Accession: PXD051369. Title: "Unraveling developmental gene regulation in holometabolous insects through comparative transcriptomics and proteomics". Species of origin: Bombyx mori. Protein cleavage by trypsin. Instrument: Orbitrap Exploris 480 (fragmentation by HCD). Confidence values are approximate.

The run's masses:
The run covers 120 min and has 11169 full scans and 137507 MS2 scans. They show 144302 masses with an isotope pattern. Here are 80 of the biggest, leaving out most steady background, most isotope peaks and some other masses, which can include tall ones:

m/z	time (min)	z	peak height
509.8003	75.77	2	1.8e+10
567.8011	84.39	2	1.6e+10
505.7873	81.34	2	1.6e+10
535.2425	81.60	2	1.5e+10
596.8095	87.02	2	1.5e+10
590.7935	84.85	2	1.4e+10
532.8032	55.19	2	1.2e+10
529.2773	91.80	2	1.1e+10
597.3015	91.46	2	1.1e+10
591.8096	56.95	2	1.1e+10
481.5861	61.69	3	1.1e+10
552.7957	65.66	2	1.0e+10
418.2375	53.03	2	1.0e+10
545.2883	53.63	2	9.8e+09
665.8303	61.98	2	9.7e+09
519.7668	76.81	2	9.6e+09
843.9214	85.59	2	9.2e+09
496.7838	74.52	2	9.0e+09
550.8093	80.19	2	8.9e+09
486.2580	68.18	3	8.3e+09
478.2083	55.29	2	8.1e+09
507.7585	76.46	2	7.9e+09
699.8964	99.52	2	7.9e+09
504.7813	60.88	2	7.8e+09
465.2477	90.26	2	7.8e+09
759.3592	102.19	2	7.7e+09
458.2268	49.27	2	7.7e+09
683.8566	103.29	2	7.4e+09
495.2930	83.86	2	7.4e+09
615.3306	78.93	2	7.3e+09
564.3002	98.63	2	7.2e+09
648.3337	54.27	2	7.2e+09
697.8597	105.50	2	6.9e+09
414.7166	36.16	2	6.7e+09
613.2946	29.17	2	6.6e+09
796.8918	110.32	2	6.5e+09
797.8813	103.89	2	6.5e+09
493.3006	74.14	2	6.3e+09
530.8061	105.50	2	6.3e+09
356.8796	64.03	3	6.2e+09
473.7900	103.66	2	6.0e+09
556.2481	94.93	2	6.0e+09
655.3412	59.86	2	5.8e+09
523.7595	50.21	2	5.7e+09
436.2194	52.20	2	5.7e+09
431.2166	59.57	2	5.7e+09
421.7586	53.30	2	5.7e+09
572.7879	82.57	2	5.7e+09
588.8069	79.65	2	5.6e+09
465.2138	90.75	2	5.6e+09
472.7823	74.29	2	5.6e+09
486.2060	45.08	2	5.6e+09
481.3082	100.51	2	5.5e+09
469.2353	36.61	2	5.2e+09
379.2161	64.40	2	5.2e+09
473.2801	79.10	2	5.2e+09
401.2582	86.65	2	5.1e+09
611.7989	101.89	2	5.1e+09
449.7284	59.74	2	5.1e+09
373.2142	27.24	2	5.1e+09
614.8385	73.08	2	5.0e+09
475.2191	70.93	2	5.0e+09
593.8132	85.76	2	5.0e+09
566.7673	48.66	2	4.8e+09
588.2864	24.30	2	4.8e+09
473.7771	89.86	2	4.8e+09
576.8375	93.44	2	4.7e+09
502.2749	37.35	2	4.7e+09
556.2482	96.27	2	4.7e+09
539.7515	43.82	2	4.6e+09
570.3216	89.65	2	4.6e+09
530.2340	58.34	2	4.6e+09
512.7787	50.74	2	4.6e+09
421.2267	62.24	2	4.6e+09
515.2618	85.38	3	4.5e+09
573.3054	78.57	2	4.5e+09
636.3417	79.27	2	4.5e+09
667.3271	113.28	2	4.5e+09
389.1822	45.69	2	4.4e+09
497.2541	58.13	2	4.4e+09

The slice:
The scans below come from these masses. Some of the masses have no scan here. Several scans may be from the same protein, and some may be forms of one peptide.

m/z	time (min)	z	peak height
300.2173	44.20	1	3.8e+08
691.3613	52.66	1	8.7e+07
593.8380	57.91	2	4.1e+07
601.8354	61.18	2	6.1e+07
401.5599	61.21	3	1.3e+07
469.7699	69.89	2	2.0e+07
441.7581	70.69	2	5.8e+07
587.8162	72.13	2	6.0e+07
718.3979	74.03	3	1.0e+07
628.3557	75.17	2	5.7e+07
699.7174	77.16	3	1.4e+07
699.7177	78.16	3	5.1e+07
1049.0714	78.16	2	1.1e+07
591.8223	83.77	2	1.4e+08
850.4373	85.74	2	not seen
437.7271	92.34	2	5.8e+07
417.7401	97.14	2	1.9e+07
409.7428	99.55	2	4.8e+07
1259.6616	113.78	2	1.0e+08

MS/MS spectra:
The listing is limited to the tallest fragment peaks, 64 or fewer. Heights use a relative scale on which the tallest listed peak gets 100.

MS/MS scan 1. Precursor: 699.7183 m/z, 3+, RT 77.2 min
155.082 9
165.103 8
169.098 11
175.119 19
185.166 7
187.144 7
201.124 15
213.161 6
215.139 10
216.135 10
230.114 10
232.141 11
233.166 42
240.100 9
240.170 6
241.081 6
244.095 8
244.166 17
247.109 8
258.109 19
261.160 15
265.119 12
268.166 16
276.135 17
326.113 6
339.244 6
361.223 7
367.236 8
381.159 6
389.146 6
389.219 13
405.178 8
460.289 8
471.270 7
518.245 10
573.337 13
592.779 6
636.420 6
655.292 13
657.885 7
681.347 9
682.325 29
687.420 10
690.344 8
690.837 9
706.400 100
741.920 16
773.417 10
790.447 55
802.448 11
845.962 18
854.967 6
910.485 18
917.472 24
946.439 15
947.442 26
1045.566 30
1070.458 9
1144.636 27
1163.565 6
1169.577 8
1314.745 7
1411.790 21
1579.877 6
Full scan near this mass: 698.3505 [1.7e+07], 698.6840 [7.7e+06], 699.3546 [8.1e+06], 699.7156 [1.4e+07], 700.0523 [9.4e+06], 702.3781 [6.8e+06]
Assignments:
y1 175.119
y3 361.223
y4 460.289
y6 687.420
y7 802.448
y8 917.472
y9 1045.566
y10 1144.636
y12 1314.745
y13 1411.790
y13++ 706.400
y14++ 741.920
y15 1579.877
y15++ 790.447
y16++ 854.967
b2 261.160
b3 389.219
y16-H2O++ 845.962
y17-NH3++ 910.485
a2 233.166
int. PG 155.082
int. PA 169.098
int. IV-CO 185.166
int. IV 213.161
int. QE-CO 230.114
int. QE-H2O 240.100
int. DQ 244.095
int. QE 258.109
int. PGI 268.166
int. FQ 276.135
int. PGIV 367.236
int. FQE 405.178
Rank 1: IFQEPAPGIVKN[Deamidated]DQVVVSR (very high, 99%)

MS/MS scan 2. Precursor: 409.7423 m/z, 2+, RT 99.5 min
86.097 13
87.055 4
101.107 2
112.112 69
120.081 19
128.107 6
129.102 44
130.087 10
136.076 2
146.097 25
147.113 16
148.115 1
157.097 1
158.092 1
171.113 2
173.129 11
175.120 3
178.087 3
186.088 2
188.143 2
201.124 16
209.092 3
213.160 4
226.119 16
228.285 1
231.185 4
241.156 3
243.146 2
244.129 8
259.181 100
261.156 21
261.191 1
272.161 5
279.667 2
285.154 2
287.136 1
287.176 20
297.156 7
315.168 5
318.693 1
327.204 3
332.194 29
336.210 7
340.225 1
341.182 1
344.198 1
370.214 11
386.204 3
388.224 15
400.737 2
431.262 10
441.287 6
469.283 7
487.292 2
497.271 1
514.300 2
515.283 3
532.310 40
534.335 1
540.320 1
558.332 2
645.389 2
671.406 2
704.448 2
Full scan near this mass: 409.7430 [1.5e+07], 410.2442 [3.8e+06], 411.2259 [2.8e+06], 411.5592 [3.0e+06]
Assignments:
y1 147.113
y2 261.156
y3 332.194
y4 431.262
y5 532.310
y6 645.389
b2 287.176
b3 388.224
b4 487.292
b5 558.332
y1-H2O 129.102
y1-NH3 130.087
y2-H2O 243.146
y2-NH3 244.129
y3-NH3 315.168
y5-H2O 514.300
y5-NH3 515.283
b3-H2O 370.214
b4-H2O 469.283
b5-H2O 540.320
a1 146.097
a2 259.181
parent-H2O++ 400.737
int. AN-CO 158.092
int. VA 171.113
int. TV-CO 173.129
int. AN 186.088
int. TV 201.124
int. TVA 272.161
int. VAN 285.154
int. TVAN 386.204
imm L/I 86.097
imm N 87.055
imm K 101.107
imm F 120.081
y1 isotope 148.115
Rank 1: [Delta:H(2)C(2)]-FLTVANK (moderate, 70%)

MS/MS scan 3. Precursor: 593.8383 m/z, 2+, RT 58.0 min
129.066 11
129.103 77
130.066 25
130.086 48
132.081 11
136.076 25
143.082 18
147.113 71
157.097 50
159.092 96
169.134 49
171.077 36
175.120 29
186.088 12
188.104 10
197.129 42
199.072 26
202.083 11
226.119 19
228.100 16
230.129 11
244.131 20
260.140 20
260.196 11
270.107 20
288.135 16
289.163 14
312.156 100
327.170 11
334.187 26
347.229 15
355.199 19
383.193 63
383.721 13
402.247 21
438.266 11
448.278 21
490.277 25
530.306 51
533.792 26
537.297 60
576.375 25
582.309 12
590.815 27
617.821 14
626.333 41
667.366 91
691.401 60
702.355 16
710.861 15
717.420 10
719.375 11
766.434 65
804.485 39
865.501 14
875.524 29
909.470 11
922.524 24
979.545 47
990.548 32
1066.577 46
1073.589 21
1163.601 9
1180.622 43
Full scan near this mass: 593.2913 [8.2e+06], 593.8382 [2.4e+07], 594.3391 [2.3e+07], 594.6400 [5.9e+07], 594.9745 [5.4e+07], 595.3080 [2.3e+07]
Assignments: none made
Rank 1: no reliable match

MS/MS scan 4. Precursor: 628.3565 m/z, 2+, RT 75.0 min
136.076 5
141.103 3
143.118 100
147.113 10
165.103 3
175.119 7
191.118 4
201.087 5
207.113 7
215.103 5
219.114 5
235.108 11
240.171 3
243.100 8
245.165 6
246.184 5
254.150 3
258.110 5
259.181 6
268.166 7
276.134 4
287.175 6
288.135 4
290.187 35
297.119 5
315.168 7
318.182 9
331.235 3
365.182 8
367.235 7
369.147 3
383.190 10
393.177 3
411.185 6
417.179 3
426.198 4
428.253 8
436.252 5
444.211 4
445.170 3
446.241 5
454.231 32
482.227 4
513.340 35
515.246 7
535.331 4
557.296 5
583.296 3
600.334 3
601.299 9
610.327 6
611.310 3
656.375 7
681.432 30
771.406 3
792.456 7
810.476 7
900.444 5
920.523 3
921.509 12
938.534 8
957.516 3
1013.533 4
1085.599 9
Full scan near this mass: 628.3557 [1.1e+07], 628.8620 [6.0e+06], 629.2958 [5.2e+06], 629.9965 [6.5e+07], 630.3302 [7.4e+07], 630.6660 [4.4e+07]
Assignments:
y1 147.113
y2 246.184
y5 513.340
y7 681.432
y8 810.476
y9 938.534
y10 1085.599
b2 318.182
b3 446.241
y9-H2O 920.523
y9-NH3 921.509
a1 143.118
a2 290.187
int. QE 258.110
int. PGI 268.166
int. FQ 276.134
int. PGIV 367.235
int. QEPA 426.198
Rank 1: [Carbamidomethyl]-IFQEPAPGIVK (high, 85%)

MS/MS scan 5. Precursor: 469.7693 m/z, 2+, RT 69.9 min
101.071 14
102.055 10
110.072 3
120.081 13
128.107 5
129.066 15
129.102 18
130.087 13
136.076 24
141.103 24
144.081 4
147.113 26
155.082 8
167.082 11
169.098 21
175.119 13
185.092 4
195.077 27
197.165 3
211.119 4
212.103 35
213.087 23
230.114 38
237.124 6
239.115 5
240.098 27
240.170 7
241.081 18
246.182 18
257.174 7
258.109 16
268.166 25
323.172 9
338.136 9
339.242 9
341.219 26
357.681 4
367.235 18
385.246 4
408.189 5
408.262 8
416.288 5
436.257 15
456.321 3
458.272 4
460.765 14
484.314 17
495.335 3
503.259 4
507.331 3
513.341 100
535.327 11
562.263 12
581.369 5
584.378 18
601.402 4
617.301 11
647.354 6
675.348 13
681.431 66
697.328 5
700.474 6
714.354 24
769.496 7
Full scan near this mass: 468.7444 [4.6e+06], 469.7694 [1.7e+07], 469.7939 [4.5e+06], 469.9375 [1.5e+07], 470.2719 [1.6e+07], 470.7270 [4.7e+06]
Against scan 4, the neutral mass is about 317.17 Da lighter. The peaks in common include that scan's y1, y2, y5 and y7.
Assignments:
y1 147.113
y2 246.182
y4 416.288
y5 513.341
y5++ 257.174
y6 584.378
y7 681.431
y7++ 341.219
b2 258.109
y1-H2O 129.102
y1-NH3 130.087
b2-H2O 240.098
b2-NH3 241.081
b3-NH3 338.136
b4-H2O 408.189
b6-H2O 562.263
b7-H2O 675.348
a1 101.071
a2 230.114
parent-H2O++ 460.765
int. PA-CO 141.103
int. PG 155.082
int. PA 169.098
int. PGI 268.166
int. PAPG 323.172
int. PGIV 367.235
int. PAPGI 436.257
int. PAPGIV 535.327
imm E 102.055
Rank 1: QEPAPGIVK (very high, 99%)

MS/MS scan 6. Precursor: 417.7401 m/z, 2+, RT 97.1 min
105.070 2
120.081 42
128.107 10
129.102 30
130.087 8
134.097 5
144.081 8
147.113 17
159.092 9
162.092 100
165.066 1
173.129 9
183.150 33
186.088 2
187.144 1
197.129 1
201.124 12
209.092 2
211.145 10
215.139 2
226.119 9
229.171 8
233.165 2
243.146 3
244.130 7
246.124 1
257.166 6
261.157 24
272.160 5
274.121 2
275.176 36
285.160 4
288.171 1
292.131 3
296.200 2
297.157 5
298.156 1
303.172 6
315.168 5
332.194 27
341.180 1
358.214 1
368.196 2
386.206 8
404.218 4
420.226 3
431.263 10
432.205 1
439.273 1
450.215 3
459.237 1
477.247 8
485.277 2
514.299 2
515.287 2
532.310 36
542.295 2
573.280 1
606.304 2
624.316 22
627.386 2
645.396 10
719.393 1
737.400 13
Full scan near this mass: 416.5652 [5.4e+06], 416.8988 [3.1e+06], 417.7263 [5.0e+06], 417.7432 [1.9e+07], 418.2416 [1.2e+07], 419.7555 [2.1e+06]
Assignments:
y1 147.113
y2 261.157
y3 332.194
y4 431.263
y5 532.310
y6 645.396
b2 303.172
b3 404.218
y1-H2O 129.102
y1-NH3 130.087
y2-H2O 243.146
y2-NH3 244.130
y3-NH3 315.168
y5-H2O 514.299
y5-NH3 515.287
y6-H2O 627.386
b2-H2O 285.160
b3-H2O 386.206
b4-H2O 485.277
a1 162.092
a2 275.176
int. TV-CO 173.129
int. AN 186.088
int. LT-CO 187.144
int. LT-H2O 197.129
int. TV 201.124
int. LT 215.139
int. TVA 272.160
imm F 120.081
Rank 1: [Acetyl]-FLTVANK (high, 85%)

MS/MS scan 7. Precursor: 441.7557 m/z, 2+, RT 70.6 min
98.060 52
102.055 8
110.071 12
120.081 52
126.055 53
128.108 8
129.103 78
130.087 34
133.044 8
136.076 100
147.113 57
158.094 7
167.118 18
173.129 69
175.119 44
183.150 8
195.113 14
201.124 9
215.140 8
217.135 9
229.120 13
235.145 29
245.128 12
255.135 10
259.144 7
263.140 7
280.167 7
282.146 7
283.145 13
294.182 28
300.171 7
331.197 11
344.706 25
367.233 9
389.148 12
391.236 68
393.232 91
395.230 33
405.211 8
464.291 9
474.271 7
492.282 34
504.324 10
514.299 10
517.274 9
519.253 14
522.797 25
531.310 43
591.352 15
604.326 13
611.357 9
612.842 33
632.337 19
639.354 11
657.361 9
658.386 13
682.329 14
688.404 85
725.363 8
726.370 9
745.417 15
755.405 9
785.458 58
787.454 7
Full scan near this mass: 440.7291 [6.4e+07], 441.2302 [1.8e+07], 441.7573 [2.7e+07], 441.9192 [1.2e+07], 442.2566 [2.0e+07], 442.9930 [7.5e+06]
Assignments:
y1 147.113
y2 294.182
y3 391.236
y4 504.324
y5 591.352
y6 688.404
y6++ 344.706
y7 785.458
y7++ 393.232
b2 195.113
b5 492.282
y1-H2O 129.103
y1-NH3 130.087
b5-H2O 474.271
a2 167.118
a5 464.291
int. PPS 282.146
int. PPSL 395.230
int. PPSLPF 639.354
imm F 120.081
Rank 1: PPPSLPFK (high, 90%)

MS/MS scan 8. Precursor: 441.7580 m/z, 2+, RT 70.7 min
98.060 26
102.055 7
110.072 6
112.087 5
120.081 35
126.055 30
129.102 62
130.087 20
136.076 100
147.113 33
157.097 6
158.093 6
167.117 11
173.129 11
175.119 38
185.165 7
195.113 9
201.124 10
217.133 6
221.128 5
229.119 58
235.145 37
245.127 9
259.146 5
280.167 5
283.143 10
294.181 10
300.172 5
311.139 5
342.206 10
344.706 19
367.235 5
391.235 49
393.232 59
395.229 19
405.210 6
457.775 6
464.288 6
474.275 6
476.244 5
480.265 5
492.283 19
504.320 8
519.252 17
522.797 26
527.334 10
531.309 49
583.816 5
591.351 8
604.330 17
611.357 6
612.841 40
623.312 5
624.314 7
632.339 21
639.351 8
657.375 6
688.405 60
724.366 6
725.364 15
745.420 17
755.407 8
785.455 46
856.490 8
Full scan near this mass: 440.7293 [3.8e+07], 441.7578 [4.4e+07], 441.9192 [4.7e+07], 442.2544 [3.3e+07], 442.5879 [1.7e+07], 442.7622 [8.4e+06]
Same precursor as scan 7 and at about the same time. The peaks in common include scan 7's y2, y3, y4, y5, y6, y6++, y7 and y7++.
Assignments:
y1 147.113
y2 294.181
y3 391.235
y4 504.320
y5 591.351
y6 688.405
y6++ 344.706
y7 785.455
y7++ 393.232
b2 195.113
b5 492.283
y1-H2O 129.102
y1-NH3 130.087
b5-H2O 474.275
a2 167.117
a5 464.288
int. PPSL 395.229
int. PPSLPF 639.351
imm F 120.081
Rank 1: PPPSLPFK (very high, 99%)

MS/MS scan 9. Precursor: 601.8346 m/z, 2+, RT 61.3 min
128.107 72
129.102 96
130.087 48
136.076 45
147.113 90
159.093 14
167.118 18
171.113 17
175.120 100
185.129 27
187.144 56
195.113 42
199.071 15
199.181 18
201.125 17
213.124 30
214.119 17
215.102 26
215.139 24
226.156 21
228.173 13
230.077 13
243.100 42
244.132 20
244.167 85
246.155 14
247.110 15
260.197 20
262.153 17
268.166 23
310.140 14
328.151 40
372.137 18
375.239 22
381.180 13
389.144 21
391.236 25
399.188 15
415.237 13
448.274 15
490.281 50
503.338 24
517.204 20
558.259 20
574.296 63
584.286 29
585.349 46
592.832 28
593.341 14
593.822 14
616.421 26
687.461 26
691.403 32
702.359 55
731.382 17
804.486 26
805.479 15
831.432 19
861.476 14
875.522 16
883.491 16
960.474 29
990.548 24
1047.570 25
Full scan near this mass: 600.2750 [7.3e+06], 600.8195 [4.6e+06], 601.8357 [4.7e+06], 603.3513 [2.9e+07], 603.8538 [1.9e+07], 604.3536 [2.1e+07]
Assignments:
y1 147.113
y2 260.197
y4 448.274
y6 691.403
y7 804.486
y8 875.522
y9 990.548
y10 1047.570
b2 213.124
b3 328.151
b4 399.188
y1-H2O 129.102
y1-NH3 130.087
b2-H2O 195.113
b3-H2O 310.140
b4-H2O 381.180
a1 128.107
a2 185.129
parent-H2O++ 592.832
Rank 1: [Acetyl]-LGDAIDKTSLK (high, 85%)

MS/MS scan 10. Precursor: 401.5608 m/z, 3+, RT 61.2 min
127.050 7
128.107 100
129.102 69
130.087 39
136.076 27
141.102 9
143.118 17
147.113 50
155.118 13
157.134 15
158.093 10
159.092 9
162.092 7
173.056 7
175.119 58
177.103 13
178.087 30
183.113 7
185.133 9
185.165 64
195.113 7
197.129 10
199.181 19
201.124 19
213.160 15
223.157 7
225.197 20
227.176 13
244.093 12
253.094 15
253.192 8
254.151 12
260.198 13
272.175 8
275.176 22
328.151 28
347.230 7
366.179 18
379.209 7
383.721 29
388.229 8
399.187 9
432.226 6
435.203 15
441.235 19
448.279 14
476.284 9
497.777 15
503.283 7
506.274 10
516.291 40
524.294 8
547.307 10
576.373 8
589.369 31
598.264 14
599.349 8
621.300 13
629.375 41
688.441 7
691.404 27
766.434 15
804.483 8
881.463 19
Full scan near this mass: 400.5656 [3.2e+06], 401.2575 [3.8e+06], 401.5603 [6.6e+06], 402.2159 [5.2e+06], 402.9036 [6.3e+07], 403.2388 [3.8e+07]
Same neutral mass as scan 9, at another charge and at about the same time. Recurring here: scan 9's b3, b4, y1, y2, y4, y6 and y7.
Assignments:
y1 147.113
y2 260.198
y3 347.230
y4 448.279
y5 576.373
y6 691.404
y7 804.483
y10++ 524.294
b3 328.151
b4 399.187
y1-H2O 129.102
y1-NH3 130.087
b2-H2O 195.113
a1 128.107
int. GDA 244.093
Rank 1: [Acetyl]-LGDAIDKTSLK (high, 90%)

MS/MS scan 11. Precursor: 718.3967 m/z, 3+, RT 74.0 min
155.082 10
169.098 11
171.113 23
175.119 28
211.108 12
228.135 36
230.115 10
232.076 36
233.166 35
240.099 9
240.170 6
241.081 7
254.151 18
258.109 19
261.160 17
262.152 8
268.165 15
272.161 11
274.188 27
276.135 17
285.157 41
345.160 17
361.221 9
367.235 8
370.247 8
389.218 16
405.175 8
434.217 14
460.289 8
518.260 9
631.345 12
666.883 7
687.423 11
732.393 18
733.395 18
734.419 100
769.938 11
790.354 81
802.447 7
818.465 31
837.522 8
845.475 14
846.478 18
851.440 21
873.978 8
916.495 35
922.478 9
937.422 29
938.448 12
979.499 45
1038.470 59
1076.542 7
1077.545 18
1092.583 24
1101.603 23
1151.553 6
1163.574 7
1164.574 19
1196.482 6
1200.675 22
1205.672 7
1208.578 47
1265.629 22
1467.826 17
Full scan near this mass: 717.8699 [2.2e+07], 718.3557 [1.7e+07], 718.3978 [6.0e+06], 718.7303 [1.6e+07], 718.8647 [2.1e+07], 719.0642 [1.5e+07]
Against scan 1, the neutral mass is about 56.04 Da heavier. Shared peaks include scan 1's b2, b3, y1, y3, y4, y6 and y7. Shifted by that mass, divided by the ion's charge: scan 1's y9 to 1101.603, y10 to 1200.675, y13 to 1467.826, y13++ to 734.419, y14++ to 769.938.
Assignments:
y1 175.119
y2 262.152
y3 361.221
y4 460.289
y6 687.423
y7 802.447
y8 916.495
y9 1101.603
y10 1200.675
y13 1467.826
y13++ 734.419
y14++ 769.938
y15++ 818.465
b2 261.160
b3 389.218
b4 518.260
y16-H2O++ 873.978
a2 233.166
int. PGI 268.165
int. PGIV 367.235
int. FQE 405.175
Rank 1: IFQEPAPGIVK[Carbamidomethyl]NDQVVVSR (high, 90%)

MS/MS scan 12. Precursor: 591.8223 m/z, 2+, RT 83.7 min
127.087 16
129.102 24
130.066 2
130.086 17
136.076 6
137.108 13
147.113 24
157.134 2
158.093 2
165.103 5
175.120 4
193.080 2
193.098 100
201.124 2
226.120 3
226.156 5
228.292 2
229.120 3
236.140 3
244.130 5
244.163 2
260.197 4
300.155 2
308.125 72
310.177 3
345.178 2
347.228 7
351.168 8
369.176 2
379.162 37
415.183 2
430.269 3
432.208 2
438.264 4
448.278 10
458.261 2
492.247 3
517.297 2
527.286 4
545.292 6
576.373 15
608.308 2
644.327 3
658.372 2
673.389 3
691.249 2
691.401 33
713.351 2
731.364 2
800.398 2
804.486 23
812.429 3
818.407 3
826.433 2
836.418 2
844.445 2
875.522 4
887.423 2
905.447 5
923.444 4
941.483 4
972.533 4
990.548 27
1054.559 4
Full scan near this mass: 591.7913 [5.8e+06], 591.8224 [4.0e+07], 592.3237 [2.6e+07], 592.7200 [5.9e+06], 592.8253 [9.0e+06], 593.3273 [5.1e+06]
Assignments: none made
Rank 1: unidentified

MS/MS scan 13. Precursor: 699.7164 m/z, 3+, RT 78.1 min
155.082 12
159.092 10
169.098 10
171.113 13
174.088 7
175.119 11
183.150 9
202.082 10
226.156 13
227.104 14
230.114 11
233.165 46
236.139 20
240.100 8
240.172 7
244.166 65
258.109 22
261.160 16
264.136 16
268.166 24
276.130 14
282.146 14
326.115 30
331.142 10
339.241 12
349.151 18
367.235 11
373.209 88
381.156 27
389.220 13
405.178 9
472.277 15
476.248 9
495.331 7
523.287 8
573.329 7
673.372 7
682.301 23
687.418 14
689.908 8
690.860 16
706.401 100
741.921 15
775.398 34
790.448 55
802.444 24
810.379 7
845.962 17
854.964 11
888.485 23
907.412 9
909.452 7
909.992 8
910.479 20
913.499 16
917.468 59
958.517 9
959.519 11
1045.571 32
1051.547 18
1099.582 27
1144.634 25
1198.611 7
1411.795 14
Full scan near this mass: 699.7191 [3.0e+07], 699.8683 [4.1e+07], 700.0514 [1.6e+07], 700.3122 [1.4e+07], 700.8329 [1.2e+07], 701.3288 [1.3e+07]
Same precursor as scan 1. The peaks in common include scan 1's y8, y9, y10, y13, y13++, y14++, y15++ and y16++.
Assignments:
y1 175.119
y6 687.418
y7 802.444
y8 917.468
y9 1045.571
y9++ 523.287
y10 1144.634
y13 1411.795
y13++ 706.401
y14++ 741.921
y15++ 790.448
y16++ 854.964
b2 261.160
b3 389.220
y16-H2O++ 845.962
y17-NH3++ 910.479
b17-NH3++ 909.992
a2 233.165
int. PGI 268.166
int. PGIV 367.235
int. FQE 405.178
int. PGIVK 495.331
Rank 1: IFQEPAPGIVKN[Deamidated]DQVVVSR (very high, 99%)

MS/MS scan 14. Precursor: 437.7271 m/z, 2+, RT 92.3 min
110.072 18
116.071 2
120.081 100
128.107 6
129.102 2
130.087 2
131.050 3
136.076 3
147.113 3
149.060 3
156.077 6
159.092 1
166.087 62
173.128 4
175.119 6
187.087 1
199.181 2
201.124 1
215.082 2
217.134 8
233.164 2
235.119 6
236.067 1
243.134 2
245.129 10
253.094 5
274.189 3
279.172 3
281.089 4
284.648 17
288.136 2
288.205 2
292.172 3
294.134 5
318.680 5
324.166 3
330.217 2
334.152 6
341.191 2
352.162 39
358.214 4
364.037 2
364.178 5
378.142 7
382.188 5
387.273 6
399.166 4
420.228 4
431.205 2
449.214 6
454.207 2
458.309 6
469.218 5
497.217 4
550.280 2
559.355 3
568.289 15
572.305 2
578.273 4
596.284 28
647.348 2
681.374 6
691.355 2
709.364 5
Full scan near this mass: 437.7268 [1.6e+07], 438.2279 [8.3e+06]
Assignments:
y1 166.087
y2 279.172
b3 352.162
b4 449.214
b5 596.284
b6 709.364
b3-H2O 334.152
b4-H2O 431.205
b5-H2O 578.273
b6-H2O 691.355
a3 324.166
a5 568.289
a6 681.374
int. PF-CO 217.134
int. HP 235.119
int. PF 245.129
int. DH 253.094
int. PFL 358.214
int. HPF 382.188
int. DHPF 497.217
imm H 110.072
imm F 120.081
Rank 1: VDHPFLF (moderate, 80%)

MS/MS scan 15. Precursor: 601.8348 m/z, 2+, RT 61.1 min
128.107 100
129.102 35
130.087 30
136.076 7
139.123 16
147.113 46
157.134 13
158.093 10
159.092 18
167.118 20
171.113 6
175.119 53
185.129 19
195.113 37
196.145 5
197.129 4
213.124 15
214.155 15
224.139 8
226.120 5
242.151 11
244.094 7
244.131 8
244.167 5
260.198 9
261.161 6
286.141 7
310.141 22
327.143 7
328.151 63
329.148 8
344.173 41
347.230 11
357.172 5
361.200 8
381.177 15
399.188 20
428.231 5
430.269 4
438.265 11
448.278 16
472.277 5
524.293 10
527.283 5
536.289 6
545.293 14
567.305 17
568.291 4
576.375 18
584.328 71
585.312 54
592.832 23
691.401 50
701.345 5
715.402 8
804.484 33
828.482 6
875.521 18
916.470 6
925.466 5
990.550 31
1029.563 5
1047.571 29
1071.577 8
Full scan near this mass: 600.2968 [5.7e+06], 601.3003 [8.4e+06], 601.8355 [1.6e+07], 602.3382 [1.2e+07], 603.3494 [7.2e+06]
The same precursor as scan 9 and at about the same time. Recurring here: scan 9's y1, y2, y4, y6, y7, y8, y9 and y10.
Assignments:
y1 147.113
y2 260.198
y3 347.230
y4 448.278
y5 576.375
y6 691.401
y7 804.484
y8 875.521
y8++ 438.265
y9 990.550
y10 1047.571
y10++ 524.293
b2 213.124
b3 328.151
b4 399.188
y1-H2O 129.102
y1-NH3 130.087
y4-H2O 430.269
y10-H2O 1029.563
b2-H2O 195.113
b3-H2O 310.141
b4-H2O 381.177
b9-H2O 925.466
a1 128.107
a2 185.129
parent-H2O++ 592.832
int. GDA 244.094
int. DK 244.131
Rank 1: [Acetyl]-LGDAIDKTSLK (moderate, 80%)

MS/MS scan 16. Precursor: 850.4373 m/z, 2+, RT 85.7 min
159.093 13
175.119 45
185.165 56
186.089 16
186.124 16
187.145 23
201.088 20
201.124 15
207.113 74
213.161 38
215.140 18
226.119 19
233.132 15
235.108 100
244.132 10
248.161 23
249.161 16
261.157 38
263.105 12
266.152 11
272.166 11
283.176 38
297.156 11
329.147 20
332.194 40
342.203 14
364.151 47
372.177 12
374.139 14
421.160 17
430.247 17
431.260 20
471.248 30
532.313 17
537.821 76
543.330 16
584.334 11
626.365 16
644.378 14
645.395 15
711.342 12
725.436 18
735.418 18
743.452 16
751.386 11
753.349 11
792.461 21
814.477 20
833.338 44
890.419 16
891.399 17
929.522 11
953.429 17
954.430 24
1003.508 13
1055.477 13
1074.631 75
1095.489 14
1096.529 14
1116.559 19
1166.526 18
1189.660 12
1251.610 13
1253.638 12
Relative to scan 6, this peptide measures about 865.39 Da heavier. Recurring here: that scan's y2, y3, y4, y5 and y6.
Assignments:
y2 261.157
y3 332.194
y4 431.260
y5 532.313
y6 645.395
y7 792.461
y9 1074.631
y9++ 537.821
y10 1189.660
b2 235.108
b3 364.151
b8 1055.477
y2-NH3 244.132
b7-NH3 891.399
b10-H2O 1251.610
a2 207.113
int. AN 186.089
int. LT-CO 187.145
int. AE 201.088
int. TV 201.124
int. LT 215.140
int. FD 263.105
int. PK[Carbamidomethyl] 283.176
int. PK[Carbamidomethyl]F 430.247
int. PK[Carbamidomethyl]FL 543.330
int. PK[Carbamidomethyl]FLT 644.378
Rank 1: YAEFDPK[Carbamidomethyl]FLTVANK (moderate, 75%)

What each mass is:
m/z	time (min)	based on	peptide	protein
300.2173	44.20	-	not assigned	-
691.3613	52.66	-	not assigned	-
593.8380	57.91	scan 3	not assigned	-
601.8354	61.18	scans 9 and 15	[Acetyl]-LGDAIDKTSLK	a variant or close relative of Antichymotrypsin-1 (Q03383)
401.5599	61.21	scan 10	[Acetyl]-LGDAIDKTSLK	a variant or close relative of Antichymotrypsin-1 (Q03383)
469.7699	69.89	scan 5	QEPAPGIVK	a variant or close relative of Antichymotrypsin-1 (Q03383)
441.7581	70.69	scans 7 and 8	PPPSLPFK	a variant or close relative of Antichymotrypsin-1 (Q03383)
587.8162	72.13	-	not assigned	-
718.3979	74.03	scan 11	IFQEPAPGIVK[Carbamidomethyl]NDQVVVSR	a variant or close relative of Antichymotrypsin-1 (Q03383)
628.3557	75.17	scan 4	[Carbamidomethyl]-IFQEPAPGIVK	a variant or close relative of Antichymotrypsin-1 (Q03383)
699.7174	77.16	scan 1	IFQEPAPGIVKN[Deamidated]DQVVVSR	a variant or close relative of Antichymotrypsin-1 (Q03383)
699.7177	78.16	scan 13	IFQEPAPGIVKN[Deamidated]DQVVVSR	a variant or close relative of Antichymotrypsin-1 (Q03383)
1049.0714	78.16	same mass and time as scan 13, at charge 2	IFQEPAPGIVKN[Deamidated]DQVVVSR	a variant or close relative of Antichymotrypsin-1 (Q03383)
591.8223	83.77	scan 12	not assigned	-
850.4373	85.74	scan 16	YAEFDPK[Carbamidomethyl]FLTVANK (uncertain)	a variant or close relative of Antichymotrypsin-1 (Q03383), if the peptide is right
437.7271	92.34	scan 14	VDHPFLF (uncertain)	a variant or close relative of Antichymotrypsin-1 (Q03383), if the peptide is right
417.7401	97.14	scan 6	[Acetyl]-FLTVANK	a variant or close relative of Antichymotrypsin-1 (Q03383)
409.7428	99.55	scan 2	[Delta:H(2)C(2)]-FLTVANK (uncertain)	a variant or close relative of Antichymotrypsin-1 (Q03383), if the peptide is right
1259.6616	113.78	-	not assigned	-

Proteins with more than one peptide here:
- Scans 1, 4, 5, 6, 7, 8, 9, 10, 11 and 13: 6 peptides of Antichymotrypsin-1 (Q03383) or of its close relatives. Scans 2, 14, 15 and 16 may belong here too.